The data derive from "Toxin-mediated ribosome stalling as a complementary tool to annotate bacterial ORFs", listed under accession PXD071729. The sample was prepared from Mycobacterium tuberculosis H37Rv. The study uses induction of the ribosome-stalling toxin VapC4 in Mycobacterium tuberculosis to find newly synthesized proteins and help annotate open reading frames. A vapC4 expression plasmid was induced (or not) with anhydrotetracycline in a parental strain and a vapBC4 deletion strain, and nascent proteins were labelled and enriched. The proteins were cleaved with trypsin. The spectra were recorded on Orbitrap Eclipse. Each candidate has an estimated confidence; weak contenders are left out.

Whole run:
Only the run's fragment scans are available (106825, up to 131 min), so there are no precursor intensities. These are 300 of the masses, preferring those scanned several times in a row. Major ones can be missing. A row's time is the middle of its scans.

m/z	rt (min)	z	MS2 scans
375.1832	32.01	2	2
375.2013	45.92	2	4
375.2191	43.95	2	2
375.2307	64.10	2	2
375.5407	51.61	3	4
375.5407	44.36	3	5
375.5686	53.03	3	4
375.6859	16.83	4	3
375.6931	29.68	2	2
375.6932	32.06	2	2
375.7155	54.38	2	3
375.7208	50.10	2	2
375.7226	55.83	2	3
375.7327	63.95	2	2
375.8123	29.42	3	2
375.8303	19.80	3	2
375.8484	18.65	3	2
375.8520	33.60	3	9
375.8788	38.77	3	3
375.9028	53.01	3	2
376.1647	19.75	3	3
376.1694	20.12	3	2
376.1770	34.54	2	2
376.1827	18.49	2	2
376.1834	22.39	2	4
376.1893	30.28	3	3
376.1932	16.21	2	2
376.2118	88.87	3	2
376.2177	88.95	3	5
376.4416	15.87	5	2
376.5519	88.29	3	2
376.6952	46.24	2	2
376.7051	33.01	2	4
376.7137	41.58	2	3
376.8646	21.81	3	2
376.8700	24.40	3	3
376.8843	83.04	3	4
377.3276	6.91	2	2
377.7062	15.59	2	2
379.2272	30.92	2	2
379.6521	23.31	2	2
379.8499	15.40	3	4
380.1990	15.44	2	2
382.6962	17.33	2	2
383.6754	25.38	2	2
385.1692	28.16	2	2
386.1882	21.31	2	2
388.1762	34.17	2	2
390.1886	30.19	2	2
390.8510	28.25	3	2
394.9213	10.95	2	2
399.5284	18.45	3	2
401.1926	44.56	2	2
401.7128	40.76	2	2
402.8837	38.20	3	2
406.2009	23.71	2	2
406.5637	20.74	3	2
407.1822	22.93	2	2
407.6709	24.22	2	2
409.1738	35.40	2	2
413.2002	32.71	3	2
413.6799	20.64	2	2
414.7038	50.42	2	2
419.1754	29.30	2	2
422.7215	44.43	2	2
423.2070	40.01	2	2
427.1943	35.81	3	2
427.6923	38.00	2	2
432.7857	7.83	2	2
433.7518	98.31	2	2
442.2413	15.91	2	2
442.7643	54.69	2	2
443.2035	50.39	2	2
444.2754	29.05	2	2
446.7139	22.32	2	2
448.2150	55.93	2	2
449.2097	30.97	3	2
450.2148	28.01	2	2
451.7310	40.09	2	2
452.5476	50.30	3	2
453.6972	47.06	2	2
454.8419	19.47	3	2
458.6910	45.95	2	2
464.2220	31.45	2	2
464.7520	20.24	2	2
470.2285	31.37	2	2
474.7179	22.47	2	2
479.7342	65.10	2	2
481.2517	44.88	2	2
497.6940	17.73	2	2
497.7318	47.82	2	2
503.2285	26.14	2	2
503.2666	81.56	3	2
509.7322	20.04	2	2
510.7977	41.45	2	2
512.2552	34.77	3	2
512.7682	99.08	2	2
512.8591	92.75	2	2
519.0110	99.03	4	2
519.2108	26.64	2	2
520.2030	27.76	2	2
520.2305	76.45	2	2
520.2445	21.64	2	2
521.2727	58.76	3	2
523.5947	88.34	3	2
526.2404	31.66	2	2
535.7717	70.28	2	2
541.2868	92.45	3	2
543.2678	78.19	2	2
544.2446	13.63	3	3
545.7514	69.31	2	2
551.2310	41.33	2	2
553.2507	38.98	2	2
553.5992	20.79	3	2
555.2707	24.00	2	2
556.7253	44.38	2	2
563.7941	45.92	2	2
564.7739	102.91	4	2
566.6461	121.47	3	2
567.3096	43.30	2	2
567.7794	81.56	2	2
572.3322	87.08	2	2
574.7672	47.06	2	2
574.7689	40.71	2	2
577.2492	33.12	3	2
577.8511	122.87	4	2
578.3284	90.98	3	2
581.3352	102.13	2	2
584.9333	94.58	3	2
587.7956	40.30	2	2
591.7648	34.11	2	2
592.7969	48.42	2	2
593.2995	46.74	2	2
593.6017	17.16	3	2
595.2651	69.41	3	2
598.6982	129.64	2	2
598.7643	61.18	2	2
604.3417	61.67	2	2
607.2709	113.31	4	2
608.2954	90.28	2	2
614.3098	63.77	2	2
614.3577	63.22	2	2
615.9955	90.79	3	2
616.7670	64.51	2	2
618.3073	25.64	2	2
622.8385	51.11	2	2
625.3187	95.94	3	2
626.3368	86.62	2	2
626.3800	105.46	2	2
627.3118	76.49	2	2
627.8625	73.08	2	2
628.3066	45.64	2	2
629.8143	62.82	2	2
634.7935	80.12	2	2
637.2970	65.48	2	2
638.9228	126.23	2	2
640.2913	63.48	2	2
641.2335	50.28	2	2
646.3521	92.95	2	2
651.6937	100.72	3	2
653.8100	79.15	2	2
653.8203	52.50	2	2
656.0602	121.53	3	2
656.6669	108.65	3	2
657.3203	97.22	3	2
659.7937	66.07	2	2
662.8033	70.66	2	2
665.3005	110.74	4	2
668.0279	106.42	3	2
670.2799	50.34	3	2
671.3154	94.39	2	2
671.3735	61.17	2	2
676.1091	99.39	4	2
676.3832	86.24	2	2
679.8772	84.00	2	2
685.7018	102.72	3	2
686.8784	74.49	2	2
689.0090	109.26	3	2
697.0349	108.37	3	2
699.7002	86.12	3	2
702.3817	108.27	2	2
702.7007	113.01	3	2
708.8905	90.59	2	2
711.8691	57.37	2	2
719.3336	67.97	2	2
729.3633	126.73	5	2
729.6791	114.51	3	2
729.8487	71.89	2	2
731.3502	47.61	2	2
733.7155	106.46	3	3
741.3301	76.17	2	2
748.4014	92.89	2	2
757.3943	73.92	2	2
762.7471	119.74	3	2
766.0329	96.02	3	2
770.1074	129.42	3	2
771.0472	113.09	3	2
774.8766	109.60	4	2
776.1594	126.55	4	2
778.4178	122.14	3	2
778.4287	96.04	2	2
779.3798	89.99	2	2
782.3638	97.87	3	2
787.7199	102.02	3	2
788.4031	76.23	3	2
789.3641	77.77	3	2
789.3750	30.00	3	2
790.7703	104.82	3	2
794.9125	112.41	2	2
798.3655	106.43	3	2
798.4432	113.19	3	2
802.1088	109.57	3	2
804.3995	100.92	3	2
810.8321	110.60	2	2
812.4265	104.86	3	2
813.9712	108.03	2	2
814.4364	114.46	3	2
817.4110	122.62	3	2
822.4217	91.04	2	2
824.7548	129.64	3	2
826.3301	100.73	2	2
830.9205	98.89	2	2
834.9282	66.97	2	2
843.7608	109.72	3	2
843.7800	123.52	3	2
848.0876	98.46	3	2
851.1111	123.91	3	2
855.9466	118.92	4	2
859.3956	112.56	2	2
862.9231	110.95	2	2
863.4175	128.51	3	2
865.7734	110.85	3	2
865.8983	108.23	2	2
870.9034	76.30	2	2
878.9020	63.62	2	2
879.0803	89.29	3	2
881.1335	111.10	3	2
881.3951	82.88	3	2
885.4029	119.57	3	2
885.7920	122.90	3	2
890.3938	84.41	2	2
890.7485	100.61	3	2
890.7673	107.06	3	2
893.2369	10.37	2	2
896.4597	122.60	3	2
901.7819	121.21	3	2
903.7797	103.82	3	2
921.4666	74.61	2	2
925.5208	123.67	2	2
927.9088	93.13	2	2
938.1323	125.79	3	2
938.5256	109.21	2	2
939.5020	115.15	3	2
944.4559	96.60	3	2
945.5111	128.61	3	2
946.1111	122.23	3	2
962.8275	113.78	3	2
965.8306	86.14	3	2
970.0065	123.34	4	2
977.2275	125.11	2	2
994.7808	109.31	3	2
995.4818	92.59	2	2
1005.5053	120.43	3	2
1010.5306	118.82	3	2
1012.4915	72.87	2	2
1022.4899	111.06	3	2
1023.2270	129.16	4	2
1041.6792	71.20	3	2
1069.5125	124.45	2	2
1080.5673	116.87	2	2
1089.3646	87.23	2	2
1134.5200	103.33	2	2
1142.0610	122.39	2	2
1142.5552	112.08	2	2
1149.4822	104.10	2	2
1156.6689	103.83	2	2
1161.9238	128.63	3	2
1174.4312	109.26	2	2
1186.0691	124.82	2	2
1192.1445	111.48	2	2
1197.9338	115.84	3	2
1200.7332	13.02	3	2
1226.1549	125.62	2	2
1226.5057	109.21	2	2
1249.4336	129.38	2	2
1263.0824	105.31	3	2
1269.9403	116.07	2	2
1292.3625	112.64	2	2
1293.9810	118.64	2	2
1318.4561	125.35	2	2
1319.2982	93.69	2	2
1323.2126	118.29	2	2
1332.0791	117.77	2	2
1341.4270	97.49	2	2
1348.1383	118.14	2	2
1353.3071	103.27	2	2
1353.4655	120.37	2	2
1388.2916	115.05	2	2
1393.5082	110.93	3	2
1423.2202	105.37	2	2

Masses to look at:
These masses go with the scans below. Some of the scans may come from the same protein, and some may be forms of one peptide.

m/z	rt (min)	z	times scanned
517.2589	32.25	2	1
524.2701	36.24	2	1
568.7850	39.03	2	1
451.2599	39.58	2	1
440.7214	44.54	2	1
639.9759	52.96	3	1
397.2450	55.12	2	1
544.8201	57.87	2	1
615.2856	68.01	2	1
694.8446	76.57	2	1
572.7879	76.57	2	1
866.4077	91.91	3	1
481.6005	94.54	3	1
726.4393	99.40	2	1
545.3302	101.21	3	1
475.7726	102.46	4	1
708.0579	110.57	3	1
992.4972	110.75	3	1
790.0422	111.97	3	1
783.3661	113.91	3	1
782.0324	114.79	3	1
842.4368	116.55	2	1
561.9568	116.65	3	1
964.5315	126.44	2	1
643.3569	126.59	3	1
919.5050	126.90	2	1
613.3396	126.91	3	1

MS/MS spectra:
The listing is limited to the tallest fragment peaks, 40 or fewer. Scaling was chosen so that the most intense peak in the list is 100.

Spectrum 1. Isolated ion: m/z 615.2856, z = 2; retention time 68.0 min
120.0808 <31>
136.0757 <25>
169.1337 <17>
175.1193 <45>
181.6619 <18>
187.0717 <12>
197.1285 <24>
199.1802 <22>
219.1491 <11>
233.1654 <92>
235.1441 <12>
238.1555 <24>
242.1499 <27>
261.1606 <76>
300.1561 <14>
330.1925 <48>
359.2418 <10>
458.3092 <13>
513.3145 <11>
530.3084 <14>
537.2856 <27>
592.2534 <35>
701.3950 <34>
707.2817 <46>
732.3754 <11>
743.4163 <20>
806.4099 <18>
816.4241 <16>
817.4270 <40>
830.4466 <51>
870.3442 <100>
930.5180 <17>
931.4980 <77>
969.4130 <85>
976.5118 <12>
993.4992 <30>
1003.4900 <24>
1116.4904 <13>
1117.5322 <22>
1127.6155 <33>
Sequence: LFVYDC(+57.02)AADR 99%
Fragment ions: 120.0808 immonium F, 136.0757 immonium Y, 175.1193 y1, 187.0717 AD internal, 233.1654 a2, 261.1606 b2, 592.2534 y5, 707.2817 y6, 870.3442 y7, 969.4130 y8, 1116.4904 y9

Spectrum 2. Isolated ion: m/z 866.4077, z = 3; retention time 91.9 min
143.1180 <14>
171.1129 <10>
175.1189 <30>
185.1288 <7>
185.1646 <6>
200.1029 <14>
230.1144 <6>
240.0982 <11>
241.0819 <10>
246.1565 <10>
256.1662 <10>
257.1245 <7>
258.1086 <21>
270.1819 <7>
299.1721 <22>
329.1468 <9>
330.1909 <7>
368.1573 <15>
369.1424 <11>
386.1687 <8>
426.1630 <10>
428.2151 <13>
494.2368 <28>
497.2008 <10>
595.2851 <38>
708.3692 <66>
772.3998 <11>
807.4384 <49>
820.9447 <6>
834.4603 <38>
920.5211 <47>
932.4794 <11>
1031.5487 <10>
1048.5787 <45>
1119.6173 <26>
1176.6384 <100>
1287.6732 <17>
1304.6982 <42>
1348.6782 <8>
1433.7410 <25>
Sequence: not identified

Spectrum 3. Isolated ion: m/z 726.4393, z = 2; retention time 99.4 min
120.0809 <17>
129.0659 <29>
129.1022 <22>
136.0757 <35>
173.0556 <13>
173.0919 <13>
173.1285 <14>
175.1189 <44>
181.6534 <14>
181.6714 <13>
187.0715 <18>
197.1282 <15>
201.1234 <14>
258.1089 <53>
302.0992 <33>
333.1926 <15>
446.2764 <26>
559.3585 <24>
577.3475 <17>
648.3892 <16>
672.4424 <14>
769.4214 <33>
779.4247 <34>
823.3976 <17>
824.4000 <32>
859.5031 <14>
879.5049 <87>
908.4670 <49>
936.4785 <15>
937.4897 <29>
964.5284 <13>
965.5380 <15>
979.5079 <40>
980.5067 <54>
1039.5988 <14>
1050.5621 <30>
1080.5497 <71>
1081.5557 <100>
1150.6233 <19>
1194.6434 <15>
Sequence: not identified
Part of the spectrum fits: AGEITAEMAFIAAR/2 at m/z 725.87, with 129.0659 b2, 175.1189 y1, 258.1089 b3, 577.3475 y5, 779.4247 y7, 908.4670 y8, 979.5079 y9, 1080.5497 y10

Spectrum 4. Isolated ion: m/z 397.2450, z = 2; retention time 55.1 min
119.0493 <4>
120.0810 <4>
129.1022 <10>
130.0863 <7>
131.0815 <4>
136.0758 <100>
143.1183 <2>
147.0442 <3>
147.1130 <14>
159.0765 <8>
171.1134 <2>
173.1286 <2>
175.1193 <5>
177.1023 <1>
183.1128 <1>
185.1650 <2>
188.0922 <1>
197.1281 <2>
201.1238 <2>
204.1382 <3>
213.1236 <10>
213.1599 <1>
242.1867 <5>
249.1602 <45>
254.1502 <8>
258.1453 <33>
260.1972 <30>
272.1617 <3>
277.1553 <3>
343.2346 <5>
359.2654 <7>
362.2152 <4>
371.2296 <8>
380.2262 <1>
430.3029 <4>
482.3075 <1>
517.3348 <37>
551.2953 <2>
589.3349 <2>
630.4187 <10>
Sequence: YISAVLK 99%
Fragment ions: 129.1022 y1-H2O, 130.0863 y1-NH3, 131.0815 SA-CO internal, 136.0758 immonium Y, 143.1183 AV-CO internal, 147.1130 y1, 159.0765 SA internal, 171.1134 AV internal, 173.1286 IS-CO internal, 183.1128 IS-H2O internal, 185.1650 VL-CO internal, 201.1238 IS internal, 213.1599 VL internal, 242.1867 y2-H2O, 249.1602 a2, 254.1502 ISA-H2O internal, 258.1453 SAV internal, 260.1972 y2, 272.1617 ISA internal, 277.1553 b2, 359.2654 y3, 371.2296 ISAV internal, 430.3029 y4, 517.3348 y5, 630.4187 y6

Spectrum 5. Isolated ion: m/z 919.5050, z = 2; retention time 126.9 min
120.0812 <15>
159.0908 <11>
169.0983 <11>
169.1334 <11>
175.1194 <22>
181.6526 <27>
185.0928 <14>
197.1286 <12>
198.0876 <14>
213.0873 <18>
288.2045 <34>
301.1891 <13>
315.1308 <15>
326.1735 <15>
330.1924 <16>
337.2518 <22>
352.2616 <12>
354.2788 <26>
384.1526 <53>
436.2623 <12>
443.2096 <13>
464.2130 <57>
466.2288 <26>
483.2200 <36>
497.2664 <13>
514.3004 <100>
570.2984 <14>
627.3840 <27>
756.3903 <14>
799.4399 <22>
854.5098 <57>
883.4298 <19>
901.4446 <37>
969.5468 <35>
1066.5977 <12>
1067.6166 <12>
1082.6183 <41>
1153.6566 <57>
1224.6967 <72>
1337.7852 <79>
Sequence: DAQSVLAAIDNLLPEIR 99%
Fragment ions: 175.1194 y1, 288.2045 y2, 315.1308 b3, 384.1526 b4-H2O, 483.2200 b5-H2O, 514.3004 y4, 627.3840 y5, 756.3903 b8, 854.5098 y7, 969.5468 y8, 1082.6183 y9, 1153.6566 y10, 1224.6967 y11, 1337.7852 y12

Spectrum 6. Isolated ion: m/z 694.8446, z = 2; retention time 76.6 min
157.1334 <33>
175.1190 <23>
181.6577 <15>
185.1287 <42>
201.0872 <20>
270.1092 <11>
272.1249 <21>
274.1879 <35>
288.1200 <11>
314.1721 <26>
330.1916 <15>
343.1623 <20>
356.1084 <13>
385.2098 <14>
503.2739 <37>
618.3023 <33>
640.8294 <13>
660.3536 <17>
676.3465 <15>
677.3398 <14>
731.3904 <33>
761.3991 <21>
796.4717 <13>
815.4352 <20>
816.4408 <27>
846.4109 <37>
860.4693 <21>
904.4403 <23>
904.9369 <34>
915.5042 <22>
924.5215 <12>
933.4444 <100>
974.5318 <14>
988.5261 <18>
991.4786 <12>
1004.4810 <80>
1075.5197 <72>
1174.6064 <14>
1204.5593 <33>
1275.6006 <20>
Sequence: IAEAASDIDAAWR 99%
Fragment ions: 157.1334 a2, 175.1190 y1, 185.1287 b2, 201.0872 AE internal, 272.1249 AEA internal, 314.1721 b3, 343.1623 AEAA internal, 385.2098 b4, 503.2739 y4, 618.3023 y5, 731.3904 y6, 846.4109 y7, 933.4444 y8, 1004.4810 y9, 1075.5197 y10, 1204.5593 y11, 1275.6006 y12

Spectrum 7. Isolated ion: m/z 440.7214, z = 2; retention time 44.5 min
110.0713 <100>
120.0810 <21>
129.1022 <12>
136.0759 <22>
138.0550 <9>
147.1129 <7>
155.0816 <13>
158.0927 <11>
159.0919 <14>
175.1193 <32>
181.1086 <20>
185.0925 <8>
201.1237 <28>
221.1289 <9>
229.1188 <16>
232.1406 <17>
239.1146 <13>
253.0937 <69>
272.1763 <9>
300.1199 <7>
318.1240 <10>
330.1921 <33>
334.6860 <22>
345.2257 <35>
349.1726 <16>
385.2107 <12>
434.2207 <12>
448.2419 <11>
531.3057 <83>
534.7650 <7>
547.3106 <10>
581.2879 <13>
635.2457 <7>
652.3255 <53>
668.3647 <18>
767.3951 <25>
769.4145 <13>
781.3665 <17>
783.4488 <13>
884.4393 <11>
Sequence: VEAFVC(+57.02)R 99%
Fragment ions: 120.0810 immonium F, 158.0927 y1-NH3, 175.1193 y1, 201.1237 a2, 229.1188 b2, 318.1240 y2-NH3, 434.2207 y3, 581.2879 y4, 652.3255 y5, 781.3665 y6
Probable second peptide in the scan: HDPSDTHWLGR/3 at m/z 440.87, with 232.1406 y2, 253.0937 b2, 345.2257 y3, 531.3057 y4, 668.3647 y5, 769.4145 y6, 884.4393 y7

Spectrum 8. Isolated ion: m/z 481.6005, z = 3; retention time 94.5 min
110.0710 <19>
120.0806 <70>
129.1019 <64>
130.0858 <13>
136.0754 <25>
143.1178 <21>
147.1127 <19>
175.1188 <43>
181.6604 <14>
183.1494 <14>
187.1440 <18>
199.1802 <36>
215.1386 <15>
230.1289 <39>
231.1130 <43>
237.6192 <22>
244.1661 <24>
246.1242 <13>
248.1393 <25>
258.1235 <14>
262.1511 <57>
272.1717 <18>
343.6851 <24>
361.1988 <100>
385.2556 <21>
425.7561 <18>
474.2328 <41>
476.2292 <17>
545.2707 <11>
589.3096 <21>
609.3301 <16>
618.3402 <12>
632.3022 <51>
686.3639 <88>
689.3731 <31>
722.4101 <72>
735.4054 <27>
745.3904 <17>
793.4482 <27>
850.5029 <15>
Sequence: LLDAITALSAPDSR 90%
Fragment ions: 175.1188 y1, 199.1802 a2, 237.6192 y4 2+, 262.1511 y2, 474.2328 y4, 545.2707 y5, 632.3022 y6, 745.3904 y7

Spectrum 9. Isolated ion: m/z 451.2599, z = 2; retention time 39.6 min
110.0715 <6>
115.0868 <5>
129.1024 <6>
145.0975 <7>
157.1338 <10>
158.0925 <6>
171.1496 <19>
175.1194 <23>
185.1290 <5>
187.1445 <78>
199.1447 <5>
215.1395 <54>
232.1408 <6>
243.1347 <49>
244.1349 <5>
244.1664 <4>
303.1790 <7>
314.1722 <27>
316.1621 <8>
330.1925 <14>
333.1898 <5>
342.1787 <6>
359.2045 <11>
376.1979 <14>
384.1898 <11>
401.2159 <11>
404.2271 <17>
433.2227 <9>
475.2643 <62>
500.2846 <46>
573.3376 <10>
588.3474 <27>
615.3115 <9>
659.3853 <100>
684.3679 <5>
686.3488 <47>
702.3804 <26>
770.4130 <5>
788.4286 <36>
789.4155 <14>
Sequence: IEAIAATGR 99%
Fragment ions: 157.1338 AI-CO internal, 158.0925 y1-NH3, 175.1194 y1, 185.1290 AI internal, 215.1395 a2, 232.1408 y2, 243.1347 b2, 314.1722 b3, 316.1621 y3-NH3, 330.1925 y7 2+, 333.1898 y3, 404.2271 y4, 475.2643 y5, 588.3474 y6, 659.3853 y7, 770.4130 y8-H2O, 788.4286 y8

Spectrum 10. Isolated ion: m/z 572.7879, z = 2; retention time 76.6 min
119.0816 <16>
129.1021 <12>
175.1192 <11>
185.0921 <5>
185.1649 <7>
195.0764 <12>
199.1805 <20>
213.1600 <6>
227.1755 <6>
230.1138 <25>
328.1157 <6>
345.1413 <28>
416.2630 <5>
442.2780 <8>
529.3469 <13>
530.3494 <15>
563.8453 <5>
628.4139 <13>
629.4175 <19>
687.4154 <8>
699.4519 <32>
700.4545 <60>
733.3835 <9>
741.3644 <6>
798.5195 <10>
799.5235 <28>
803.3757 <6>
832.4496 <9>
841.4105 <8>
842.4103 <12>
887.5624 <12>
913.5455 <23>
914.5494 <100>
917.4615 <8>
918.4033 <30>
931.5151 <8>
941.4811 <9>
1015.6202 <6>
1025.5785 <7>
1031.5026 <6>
Sequence: LLDDDMPLGR 90%
Fragment ions: 175.1192 y1, 199.1805 a2, 227.1755 b2, 442.2780 y4, 803.3757 y7, 918.4033 y8
Probable second peptide in the scan: TQDVAVLQLR/2 at m/z 571.83, with 230.1138 b2, 345.1413 b3, 416.2630 y3, 529.3469 y4, 628.4139 y5, 699.4519 y6, 798.5195 y7, 913.5455 y8

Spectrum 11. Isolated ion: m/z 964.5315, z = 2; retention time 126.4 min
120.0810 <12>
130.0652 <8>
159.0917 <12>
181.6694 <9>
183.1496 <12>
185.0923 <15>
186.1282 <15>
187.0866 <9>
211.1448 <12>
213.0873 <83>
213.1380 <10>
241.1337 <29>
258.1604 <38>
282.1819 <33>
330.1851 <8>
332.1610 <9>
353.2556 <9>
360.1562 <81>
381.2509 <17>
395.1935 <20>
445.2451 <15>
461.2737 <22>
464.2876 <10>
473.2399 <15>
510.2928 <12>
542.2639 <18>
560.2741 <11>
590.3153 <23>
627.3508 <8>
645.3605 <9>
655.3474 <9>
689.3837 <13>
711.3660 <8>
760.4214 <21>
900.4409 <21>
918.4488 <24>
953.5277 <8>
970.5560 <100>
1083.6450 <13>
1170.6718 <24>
Sequence: WVPDFLSLPIAVENSLK 90%
Fragment ions: 120.0810 immonium F, 159.0917 immonium W, 258.1604 a2, 282.1819 PIA internal, 360.1562 PDF internal, 381.2509 PIAV internal, 461.2737 y4, 473.2399 PDFL internal, 510.2928 PIAVE internal, 560.2741 PDFLS internal, 590.3153 y5, 689.3837 y6, 760.4214 y7, 953.5277 y9-NH3, 970.5560 y9, 1083.6450 y10, 1170.6718 y11

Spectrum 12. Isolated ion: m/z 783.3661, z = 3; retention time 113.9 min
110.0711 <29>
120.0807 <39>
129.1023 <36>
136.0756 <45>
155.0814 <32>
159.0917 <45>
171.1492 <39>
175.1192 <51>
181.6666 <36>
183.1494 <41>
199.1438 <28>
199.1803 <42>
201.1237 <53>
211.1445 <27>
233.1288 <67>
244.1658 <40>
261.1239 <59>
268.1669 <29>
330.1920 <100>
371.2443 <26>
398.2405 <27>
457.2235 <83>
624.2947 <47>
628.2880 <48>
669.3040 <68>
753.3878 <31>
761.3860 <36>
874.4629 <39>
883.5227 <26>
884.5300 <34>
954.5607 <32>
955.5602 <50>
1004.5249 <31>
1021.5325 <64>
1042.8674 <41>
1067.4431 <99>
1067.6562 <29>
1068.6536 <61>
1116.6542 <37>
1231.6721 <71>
Sequence: SHGW(+3.99)GVPGLSWLPGEDPDPFGH 20%; else SHGWGVPGLSW(+3.99)LPGEDPDPFGH 15%
The doubt is over which residue is modified.
Fragment ions (best match): 110.0711 immonium H, 120.0807 immonium F, 159.0917 immonium W, 268.1669 PGL internal, 457.2235 y4, 628.2880 b6, 669.3040 y6, 1067.4431 y10

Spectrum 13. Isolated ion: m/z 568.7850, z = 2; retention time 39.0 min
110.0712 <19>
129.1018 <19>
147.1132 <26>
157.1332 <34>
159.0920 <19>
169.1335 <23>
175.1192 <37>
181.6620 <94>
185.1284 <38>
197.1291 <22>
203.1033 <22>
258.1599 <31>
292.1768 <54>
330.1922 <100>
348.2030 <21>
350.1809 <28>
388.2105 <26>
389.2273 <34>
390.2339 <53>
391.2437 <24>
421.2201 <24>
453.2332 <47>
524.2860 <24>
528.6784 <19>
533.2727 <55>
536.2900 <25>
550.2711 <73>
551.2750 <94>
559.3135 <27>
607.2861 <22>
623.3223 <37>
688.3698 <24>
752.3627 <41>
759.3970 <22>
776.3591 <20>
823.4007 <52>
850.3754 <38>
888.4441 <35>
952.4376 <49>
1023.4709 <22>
Sequence: LAEAESTM(+15.99)IR 99%
Fragment ions: 157.1332 a2, 175.1192 y1, 185.1284 b2, 536.2900 y4, 623.3223 y5, 752.3627 y6, 759.3970 y7-CH4SO, 823.4007 y7, 888.4441 y8-CH4SO, 952.4376 y8, 1023.4709 y9

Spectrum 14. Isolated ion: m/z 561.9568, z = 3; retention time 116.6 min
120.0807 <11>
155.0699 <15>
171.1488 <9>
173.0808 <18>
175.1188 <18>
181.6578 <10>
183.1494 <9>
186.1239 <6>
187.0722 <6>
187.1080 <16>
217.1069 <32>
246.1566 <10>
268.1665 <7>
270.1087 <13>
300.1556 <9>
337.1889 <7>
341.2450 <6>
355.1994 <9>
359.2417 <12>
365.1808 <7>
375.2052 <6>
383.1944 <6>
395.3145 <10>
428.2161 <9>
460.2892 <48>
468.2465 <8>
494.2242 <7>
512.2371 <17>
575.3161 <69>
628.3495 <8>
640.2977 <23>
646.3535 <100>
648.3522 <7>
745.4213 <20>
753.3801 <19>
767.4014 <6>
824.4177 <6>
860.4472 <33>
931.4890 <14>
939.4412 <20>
Sequence: DGPLEQLADVADTLAR 99%
Fragment ions: 175.1188 y1, 187.0722 AD internal, 246.1566 y2, 268.1665 GPL internal, 270.1087 b3, 300.1556 LAD internal, 355.1994 a4, 359.2417 y3, 365.1808 b4-H2O, 383.1944 b4, 428.2161 QLAD internal, 460.2892 y4, 468.2465 PLEQ internal, 494.2242 b5-H2O, 512.2371 b5, 575.3161 y5, 628.3495 y6-H2O, 640.2977 b6, 646.3535 y6, 745.4213 y7, 753.3801 b7, 824.4177 b8, 860.4472 y8, 931.4890 y9, 939.4412 b9

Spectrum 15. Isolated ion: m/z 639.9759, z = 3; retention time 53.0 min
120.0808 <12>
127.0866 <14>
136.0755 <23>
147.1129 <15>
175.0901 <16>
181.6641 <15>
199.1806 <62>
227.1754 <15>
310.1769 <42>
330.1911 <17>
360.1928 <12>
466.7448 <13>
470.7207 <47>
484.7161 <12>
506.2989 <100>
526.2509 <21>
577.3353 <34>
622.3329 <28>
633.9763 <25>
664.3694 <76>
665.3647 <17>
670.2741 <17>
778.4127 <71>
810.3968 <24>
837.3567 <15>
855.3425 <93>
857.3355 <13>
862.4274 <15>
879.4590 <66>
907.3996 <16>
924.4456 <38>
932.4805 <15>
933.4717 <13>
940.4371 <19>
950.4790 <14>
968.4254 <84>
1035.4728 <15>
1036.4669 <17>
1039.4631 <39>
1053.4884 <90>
Sequence: AMNDHTAGGLATNSAPVYK 99%
Fragment ions: 136.0755 immonium Y, 147.1129 y1, 175.0901 a2, 310.1769 y2, 360.1928 PVY internal, 466.7448 y9-H2O 2+, 484.7161 b10 2+, 506.2989 y4, 577.3353 y5, 633.9763 precursor-H2O 3+, 664.3694 y6, 778.4127 y7, 855.3425 b9, 862.4274 y8-NH3, 879.4590 y8, 932.4805 y9-H2O, 933.4717 y9-NH3, 940.4371 a10, 968.4254 b10, 1039.4631 b11

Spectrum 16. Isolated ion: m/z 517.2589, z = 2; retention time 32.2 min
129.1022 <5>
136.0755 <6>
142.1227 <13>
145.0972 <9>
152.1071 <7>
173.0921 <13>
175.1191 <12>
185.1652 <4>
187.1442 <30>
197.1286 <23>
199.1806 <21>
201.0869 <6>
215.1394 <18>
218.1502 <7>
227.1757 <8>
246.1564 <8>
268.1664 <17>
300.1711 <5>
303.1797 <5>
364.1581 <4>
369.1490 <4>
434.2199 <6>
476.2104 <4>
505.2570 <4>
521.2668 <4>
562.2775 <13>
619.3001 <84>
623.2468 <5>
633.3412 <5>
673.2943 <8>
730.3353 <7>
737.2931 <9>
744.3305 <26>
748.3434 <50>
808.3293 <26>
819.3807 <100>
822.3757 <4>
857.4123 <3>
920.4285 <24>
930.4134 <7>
Sequence: LTAEGGAMQR 99%
Fragment ions: 145.0972 TA-CO internal, 173.0921 TA internal, 175.1191 y1, 187.1442 a2, 197.1286 b2-H2O, 201.0869 AE internal, 215.1394 b2, 268.1664 b3-H2O, 303.1797 y2, 434.2199 y3, 505.2570 y4, 562.2775 y5, 619.3001 y6, 730.3353 y7-H2O, 748.3434 y7, 819.3807 y8, 920.4285 y9
Probable second peptide in the scan: LLANM(+15.99)DDAR/2 at m/z 517.75, with 227.1757 b2, 246.1564 y2, 476.2104 y4, 623.2468 y5, 737.2931 y6, 808.3293 y7

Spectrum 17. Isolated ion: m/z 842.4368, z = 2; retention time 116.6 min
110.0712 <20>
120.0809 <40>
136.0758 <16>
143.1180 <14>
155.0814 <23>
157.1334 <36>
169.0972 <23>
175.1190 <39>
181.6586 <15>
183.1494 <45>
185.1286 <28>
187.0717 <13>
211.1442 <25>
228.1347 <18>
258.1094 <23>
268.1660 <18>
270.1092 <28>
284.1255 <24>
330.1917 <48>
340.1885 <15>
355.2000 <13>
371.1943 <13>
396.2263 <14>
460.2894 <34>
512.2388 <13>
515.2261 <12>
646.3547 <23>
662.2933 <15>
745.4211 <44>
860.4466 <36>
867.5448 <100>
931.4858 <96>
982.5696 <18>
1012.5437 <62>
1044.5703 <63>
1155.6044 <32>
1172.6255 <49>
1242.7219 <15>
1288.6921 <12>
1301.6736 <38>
Same neutral mass as scan 14, in a different charge state and at about the same time. Shared peaks include scan 14's b3, b5, y1, y4, y6, y7, y8 and y9.
Sequence: DGPLEQLADVADTLAR 90%
Fragment ions: 155.0814 GP internal, 157.1334 LA-CO internal, 175.1190 y1, 183.1494 PL-CO internal, 185.1286 LA internal, 187.0717 AD internal, 211.1442 PL internal, 258.1094 EQ internal, 268.1660 GPL internal, 270.1092 b3, 340.1885 PLE internal, 371.1943 LEQ internal, 460.2894 y4, 512.2388 b5, 646.3547 y6, 745.4211 y7, 860.4466 y8, 931.4858 y9, 1044.5703 y10, 1155.6044 y11-NH3, 1172.6255 y11, 1301.6736 y12

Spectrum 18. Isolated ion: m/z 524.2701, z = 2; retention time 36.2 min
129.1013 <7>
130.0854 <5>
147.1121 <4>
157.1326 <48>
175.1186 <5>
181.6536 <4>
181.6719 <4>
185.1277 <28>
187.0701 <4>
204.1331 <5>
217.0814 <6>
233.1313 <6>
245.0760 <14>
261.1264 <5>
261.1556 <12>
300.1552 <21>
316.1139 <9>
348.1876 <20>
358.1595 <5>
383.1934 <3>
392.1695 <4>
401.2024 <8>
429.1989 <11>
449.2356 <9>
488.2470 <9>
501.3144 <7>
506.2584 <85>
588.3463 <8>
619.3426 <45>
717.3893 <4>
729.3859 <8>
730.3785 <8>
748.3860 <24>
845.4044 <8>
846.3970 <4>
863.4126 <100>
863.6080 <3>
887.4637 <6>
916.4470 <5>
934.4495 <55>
Sequence: LADEIGTSGGK 99%
Fragment ions: 129.1013 y1-H2O, 130.0854 y1-NH3, 147.1121 y1, 157.1326 a2, 185.1277 b2, 187.0701 AD internal, 204.1331 y2, 217.0814 DE-CO internal, 245.0760 DE internal, 261.1556 y3, 300.1552 b3, 316.1139 ADE internal, 348.1876 y4, 358.1595 DEI internal, 401.2024 a4, 429.1989 b4, 449.2356 y5, 488.2470 y6-H2O, 506.2584 y6, 619.3426 y7, 730.3785 y8-H2O, 748.3860 y8, 845.4044 y9-H2O, 863.4126 y9, 916.4470 y10-H2O, 934.4495 y10

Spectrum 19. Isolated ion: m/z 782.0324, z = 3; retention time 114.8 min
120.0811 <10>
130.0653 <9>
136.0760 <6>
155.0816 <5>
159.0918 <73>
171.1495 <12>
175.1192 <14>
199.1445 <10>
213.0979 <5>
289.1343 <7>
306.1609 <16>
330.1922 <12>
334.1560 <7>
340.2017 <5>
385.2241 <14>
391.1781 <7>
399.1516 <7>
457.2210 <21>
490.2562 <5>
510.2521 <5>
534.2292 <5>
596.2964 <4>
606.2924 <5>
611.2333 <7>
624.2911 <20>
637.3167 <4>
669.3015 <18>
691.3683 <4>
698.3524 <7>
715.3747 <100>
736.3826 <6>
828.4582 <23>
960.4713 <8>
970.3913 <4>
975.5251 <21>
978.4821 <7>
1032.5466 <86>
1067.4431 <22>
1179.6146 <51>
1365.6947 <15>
Sequence: SHGWGVPGLSWLPGEDPDPFGH 90%
Fragment ions: 120.0811 immonium F, 159.0918 immonium W, 213.0979 y2, 399.1516 PGED internal, 457.2210 y4, 534.2292 y10 2+, 596.2964 a6, 611.2333 PGEDPD internal, 624.2911 b6, 669.3015 y6, 960.4713 b10-H2O, 970.3913 y9, 978.4821 b10, 1067.4431 y10
Probable second peptide in the scan: VVWFGFIPQSIDR/2 at m/z 782.42, with 175.1192 y1, 199.1445 b2, 385.2241 b3, 715.3747 y6, 736.3826 b6, 828.4582 y7, 975.5251 y8, 1032.5466 y9, 1179.6146 y10, 1365.6947 y11

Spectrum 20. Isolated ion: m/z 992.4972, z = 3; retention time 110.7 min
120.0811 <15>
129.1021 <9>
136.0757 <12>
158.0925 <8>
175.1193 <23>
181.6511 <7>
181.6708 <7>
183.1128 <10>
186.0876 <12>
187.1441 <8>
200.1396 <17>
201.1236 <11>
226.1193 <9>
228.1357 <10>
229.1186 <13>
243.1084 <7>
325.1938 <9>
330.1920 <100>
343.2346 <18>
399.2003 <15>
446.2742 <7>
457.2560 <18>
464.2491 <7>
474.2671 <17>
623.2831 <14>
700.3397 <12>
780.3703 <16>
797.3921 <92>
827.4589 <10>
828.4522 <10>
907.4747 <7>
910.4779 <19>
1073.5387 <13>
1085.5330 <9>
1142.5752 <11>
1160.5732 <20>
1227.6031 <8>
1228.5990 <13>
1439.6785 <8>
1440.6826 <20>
Sequence: NAGFDPARPTAFSAEGLLSYLPPQGQDR 90%
Fragment ions: 120.0811 immonium F, 136.0757 immonium Y, 158.0925 a2, 175.1193 y1, 183.1128 LS-H2O internal, 186.0876 b2, 201.1236 LS internal, 226.1193 PQ internal, 243.1084 b3, 399.2003 y7 2+, 623.2831 PPQGQD internal, 700.3397 y6, 780.3703 y7-NH3, 797.3921 y7, 910.4779 y8, 1073.5387 y9, 1160.5732 y10, 1227.6031 b12-H2O

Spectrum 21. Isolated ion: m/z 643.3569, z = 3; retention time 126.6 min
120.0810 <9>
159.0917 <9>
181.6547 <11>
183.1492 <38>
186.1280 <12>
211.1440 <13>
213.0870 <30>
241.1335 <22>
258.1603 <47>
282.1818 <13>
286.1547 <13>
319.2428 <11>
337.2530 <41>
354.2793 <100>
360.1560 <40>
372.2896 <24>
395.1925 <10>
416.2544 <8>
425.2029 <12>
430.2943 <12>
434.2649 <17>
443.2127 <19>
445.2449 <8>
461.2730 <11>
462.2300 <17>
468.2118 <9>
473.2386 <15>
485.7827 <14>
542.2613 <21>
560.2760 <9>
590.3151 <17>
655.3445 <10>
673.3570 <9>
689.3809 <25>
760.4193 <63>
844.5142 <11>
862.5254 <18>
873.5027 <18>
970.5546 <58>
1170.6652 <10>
The same neutral mass as scan 11, in a different charge state and at about the same time. Shared peaks include that scan's y4, y5, y6, y7, y9 and y11.
Sequence: WVPDFLSLPIAVENSLK 99%
Fragment ions: 120.0810 immonium F, 159.0917 immonium W, 258.1603 a2, 282.1818 PIA internal, 286.1547 b2, 360.1560 PDF internal, 461.2730 y4, 473.2386 PDFL internal, 485.7827 y9 2+, 590.3151 y5, 673.3570 PDFLSL internal, 689.3809 y6, 760.4193 y7, 873.5027 y8, 970.5546 y9, 1170.6652 y11

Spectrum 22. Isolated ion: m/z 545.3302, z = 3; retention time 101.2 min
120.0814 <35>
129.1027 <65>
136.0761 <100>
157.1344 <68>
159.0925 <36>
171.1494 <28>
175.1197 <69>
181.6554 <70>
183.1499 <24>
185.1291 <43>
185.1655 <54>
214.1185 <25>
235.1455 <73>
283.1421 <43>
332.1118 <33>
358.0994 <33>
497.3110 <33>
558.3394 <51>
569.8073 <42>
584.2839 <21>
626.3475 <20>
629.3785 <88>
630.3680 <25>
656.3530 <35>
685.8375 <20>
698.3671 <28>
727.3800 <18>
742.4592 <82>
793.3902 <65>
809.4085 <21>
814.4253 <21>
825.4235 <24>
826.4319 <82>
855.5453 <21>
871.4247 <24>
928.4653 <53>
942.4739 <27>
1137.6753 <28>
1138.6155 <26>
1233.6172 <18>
Sequence: LVAAAAPGQILAAAQLR 90%
Fragment ions: 175.1197 y1, 185.1655 a2, 214.1185 AAA internal, 283.1421 PGQ internal, 497.3110 b6, 558.3394 y5, 629.3785 y6, 742.4592 y7, 855.5453 y8, 1137.6753 y11

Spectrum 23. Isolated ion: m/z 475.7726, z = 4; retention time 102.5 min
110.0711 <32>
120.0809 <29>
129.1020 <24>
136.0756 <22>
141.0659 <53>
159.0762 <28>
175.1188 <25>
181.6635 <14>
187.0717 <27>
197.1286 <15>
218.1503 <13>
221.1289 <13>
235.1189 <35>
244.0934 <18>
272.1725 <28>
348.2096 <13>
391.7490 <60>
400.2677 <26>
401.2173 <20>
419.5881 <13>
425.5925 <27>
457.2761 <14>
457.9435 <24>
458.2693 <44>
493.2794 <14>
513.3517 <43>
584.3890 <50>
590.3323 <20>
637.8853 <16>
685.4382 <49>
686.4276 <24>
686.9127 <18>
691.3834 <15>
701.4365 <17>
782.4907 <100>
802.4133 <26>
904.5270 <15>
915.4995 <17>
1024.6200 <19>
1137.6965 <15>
Sequence: ADQLTPHLEIPTAIKPR 99%
Fragment ions: 110.0711 immonium H, 159.0762 a2, 175.1188 y1, 187.0717 b2, 235.1189 PH internal, 244.0934 DQ internal, 272.1725 y2, 391.7490 y7 2+, 400.2677 y3, 425.5925 y11 3+, 457.9435 y12 3+, 493.2794 HLEI internal, 513.3517 y4, 584.3890 y5, 590.3323 PHLEI internal, 637.8853 y11 2+, 685.4382 y6, 782.4907 y7, 1024.6200 y9, 1137.6965 y10

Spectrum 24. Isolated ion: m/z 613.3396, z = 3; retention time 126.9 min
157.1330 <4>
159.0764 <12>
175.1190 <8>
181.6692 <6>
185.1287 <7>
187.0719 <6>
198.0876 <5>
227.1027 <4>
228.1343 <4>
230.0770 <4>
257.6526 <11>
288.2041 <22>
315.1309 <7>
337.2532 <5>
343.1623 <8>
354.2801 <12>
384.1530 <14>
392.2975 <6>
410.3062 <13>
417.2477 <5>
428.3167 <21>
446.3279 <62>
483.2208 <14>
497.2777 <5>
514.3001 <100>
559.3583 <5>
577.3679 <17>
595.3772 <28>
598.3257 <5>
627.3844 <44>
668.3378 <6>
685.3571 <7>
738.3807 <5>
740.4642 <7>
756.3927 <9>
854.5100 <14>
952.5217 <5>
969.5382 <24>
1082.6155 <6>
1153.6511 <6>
Same neutral mass as scan 5, in a different charge state and at about the same time. Shared peaks include that scan's y1, y2, y4, y5, y7, y8, y9 and y10.
Sequence: DAQSVLAAIDNLLPEIR 99%
Fragment ions: 157.1330 LA-CO internal, 159.0764 a2, 175.1190 y1, 185.1287 LA internal, 187.0719 b2, 227.1027 PE internal, 228.1343 NL internal, 230.0770 DN internal, 257.6526 y4 2+, 288.2041 y2, 315.1309 b3, 343.1623 IDN internal, 384.1530 b4-H2O, 417.2477 y3, 483.2208 b5-H2O, 497.2777 y4-NH3, 514.3001 y4, 627.3844 y5, 685.3571 b7, 738.3807 b8-H2O, 740.4642 y6, 756.3927 b8, 854.5100 y7, 952.5217 y8-NH3, 969.5382 y8, 1082.6155 y9, 1153.6511 y10

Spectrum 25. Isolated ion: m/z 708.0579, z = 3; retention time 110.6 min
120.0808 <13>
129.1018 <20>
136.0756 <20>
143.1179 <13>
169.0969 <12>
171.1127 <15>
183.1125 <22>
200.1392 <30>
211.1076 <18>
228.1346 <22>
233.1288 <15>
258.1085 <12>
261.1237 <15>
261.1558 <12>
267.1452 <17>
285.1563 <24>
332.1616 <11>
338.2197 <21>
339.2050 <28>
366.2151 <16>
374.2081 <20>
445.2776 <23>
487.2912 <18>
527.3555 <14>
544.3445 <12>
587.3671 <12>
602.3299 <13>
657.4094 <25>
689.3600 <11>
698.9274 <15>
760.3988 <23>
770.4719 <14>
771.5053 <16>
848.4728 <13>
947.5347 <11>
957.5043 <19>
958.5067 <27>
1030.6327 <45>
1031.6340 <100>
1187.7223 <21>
Sequence: LPWPPGTVVYEIDQPAVIK 60%
Fragment ions: 129.1018 y1-H2O, 136.0756 immonium Y, 527.3555 y5, 848.4728 b8, 947.5347 b9
Probable second peptide in the scan: QVGVPYILVALNK/2 at m/z 707.43, with 228.1346 b2, 261.1558 y2, 285.1563 b3, 445.2776 y4, 544.3445 y5, 1030.6327 y9

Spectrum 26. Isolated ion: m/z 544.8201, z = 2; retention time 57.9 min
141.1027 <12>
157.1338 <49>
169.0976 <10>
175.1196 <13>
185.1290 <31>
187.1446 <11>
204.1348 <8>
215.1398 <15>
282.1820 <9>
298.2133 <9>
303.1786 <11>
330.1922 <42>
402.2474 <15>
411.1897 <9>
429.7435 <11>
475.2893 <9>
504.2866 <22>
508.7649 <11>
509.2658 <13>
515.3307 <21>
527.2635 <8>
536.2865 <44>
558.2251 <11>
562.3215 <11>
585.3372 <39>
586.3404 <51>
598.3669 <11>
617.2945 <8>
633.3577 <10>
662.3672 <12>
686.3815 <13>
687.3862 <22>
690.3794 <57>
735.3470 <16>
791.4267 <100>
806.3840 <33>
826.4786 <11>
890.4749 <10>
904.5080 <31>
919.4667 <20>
Sequence: ALITGASTGIGK 99%
Fragment ions: 157.1338 a2, 185.1290 b2, 204.1348 y2, 298.2133 b3, 475.2893 y5, 562.3215 y6, 633.3577 y7, 690.3794 y8, 791.4267 y9, 904.5080 y10
Probable second peptide in the scan: APLAC(+57.02)LSEAR/2 at m/z 544.28, with 169.0976 b2, 175.1196 y1, 282.1820 b3, 735.3470 y6, 806.3840 y7, 919.4667 y8

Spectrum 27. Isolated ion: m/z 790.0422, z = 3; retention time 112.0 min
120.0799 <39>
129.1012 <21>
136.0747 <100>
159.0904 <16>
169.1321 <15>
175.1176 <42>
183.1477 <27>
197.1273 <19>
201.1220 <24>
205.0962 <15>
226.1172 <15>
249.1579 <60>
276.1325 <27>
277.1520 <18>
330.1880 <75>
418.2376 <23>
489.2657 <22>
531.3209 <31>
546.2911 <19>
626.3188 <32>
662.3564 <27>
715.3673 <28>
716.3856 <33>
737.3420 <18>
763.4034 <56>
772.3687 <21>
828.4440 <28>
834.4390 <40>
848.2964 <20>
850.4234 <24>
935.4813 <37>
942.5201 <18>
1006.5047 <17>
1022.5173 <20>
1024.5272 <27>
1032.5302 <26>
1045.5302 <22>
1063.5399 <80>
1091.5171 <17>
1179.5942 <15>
Sequence: TDNDTWDLASSVGATATMIATAR 90%
Fragment ions: 159.0904 immonium W, 175.1176 y1, 418.2376 y4, 531.3209 y5, 662.3564 y6, 763.4034 y7, 834.4390 y8, 848.2964 b7, 935.4813 y9, 1006.5047 y10, 1045.5302 y11-H2O, 1063.5399 y11

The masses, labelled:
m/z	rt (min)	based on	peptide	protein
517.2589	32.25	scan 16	LTAEGGAMQR	Uncharacterized protein (P71813)
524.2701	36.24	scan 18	LADEIGTSGGK	Probable short-chain type dehydrogenase/reductase (P95286)
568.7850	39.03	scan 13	LAEAESTM(+15.99)IR	Rv2212
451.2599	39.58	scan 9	IEAIAATGR	serC
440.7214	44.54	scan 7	VEAFVC(+57.02)R	Rv0487
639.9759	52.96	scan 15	AMNDHTAGGLATNSAPVYK	hsaA
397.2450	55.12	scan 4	YISAVLK	Rv3399 (or a close relative)
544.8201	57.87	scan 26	ALITGASTGIGK	Probable short-chain type dehydrogenase/reductase (P95286)
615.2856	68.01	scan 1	LFVYDC(+57.02)AADR	def
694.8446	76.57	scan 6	IAEAASDIDAAWR	hsaA
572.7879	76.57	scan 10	LLDDDMPLGR	Uncharacterized protein (P71813)
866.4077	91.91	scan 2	unlabelled	-
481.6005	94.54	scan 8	LLDAITALSAPDSR	Rv3399 (or a close relative)
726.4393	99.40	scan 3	unlabelled	-
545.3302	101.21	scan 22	LVAAAAPGQILAAAQLR	Rv2212
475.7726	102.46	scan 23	ADQLTPHLEIPTAIKPR	serC
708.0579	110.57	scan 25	LPWPPGTVVYEIDQPAVIK (uncertain)	Rv3399 (or a close relative), if the peptide is right
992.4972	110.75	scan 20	NAGFDPARPTAFSAEGLLSYLPPQGQDR	Rv3399 (or a close relative)
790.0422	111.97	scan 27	TDNDTWDLASSVGATATMIATAR	Rv3399 (or a close relative)
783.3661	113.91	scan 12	SHGW(+3.99)GVPGLSWLPGEDPDPFGH (only a guess)	def, if the peptide is right
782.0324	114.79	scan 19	SHGWGVPGLSWLPGEDPDPFGH	def
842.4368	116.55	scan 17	DGPLEQLADVADTLAR	Uncharacterized protein (P71813)
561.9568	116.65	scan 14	DGPLEQLADVADTLAR	Uncharacterized protein (P71813)
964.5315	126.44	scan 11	WVPDFLSLPIAVENSLK	serC
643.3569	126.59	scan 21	WVPDFLSLPIAVENSLK	serC
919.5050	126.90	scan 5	DAQSVLAAIDNLLPEIR	hsaA
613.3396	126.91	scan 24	DAQSVLAAIDNLLPEIR	hsaA

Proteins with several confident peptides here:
- Scans 1 and 19: 2 peptides of Peptide deformylase (def, P9WIJ3). These scans cover residues 63-72 and 176-197 of its 197 residues. Scan 12 may belong here too.
- Scans 4, 8, 20 and 27: 4 peptides of Putative S-adenosyl-L-methionine-dependent methyltransferase Rv3399 (Rv3399, P9WFH1). These scans cover residues 46-68, 211-252 and 342-348 of its 348 residues. Each could also come from a close relative. Scan 25 may belong here too.
- Scans 5, 6, 15 and 24: 3 peptides of Flavin-dependent monooxygenase, oxygenase subunit HsaA (hsaA, P9WJA1). These scans cover residues 8-24, 212-230 and 283-295 of its 394 residues.
- Scans 9, 11, 21 and 23: 3 peptides of Phosphoserine aminotransferase (serC, P9WQ73). These scans cover residues 2-18 and 221-246 of its 376 residues.
- Scans 10, 14, 16 and 17: 3 peptides of Uncharacterized protein (Rv0756c, P71813). These scans cover residues 71-80, 111-120 and 165-180 of its 241 residues.
- Scans 13 and 22: 2 peptides of Uncharacterized protein Rv2212 (Rv2212, P9WMU7). These scans cover residues 135-144 and 316-332 of its 378 residues.
- Scans 18 and 26: 2 peptides of Probable short-chain type dehydrogenase/reductase (Rv1928c, P95286). These scans cover residues 14-25 and 51-61 of its 255 residues.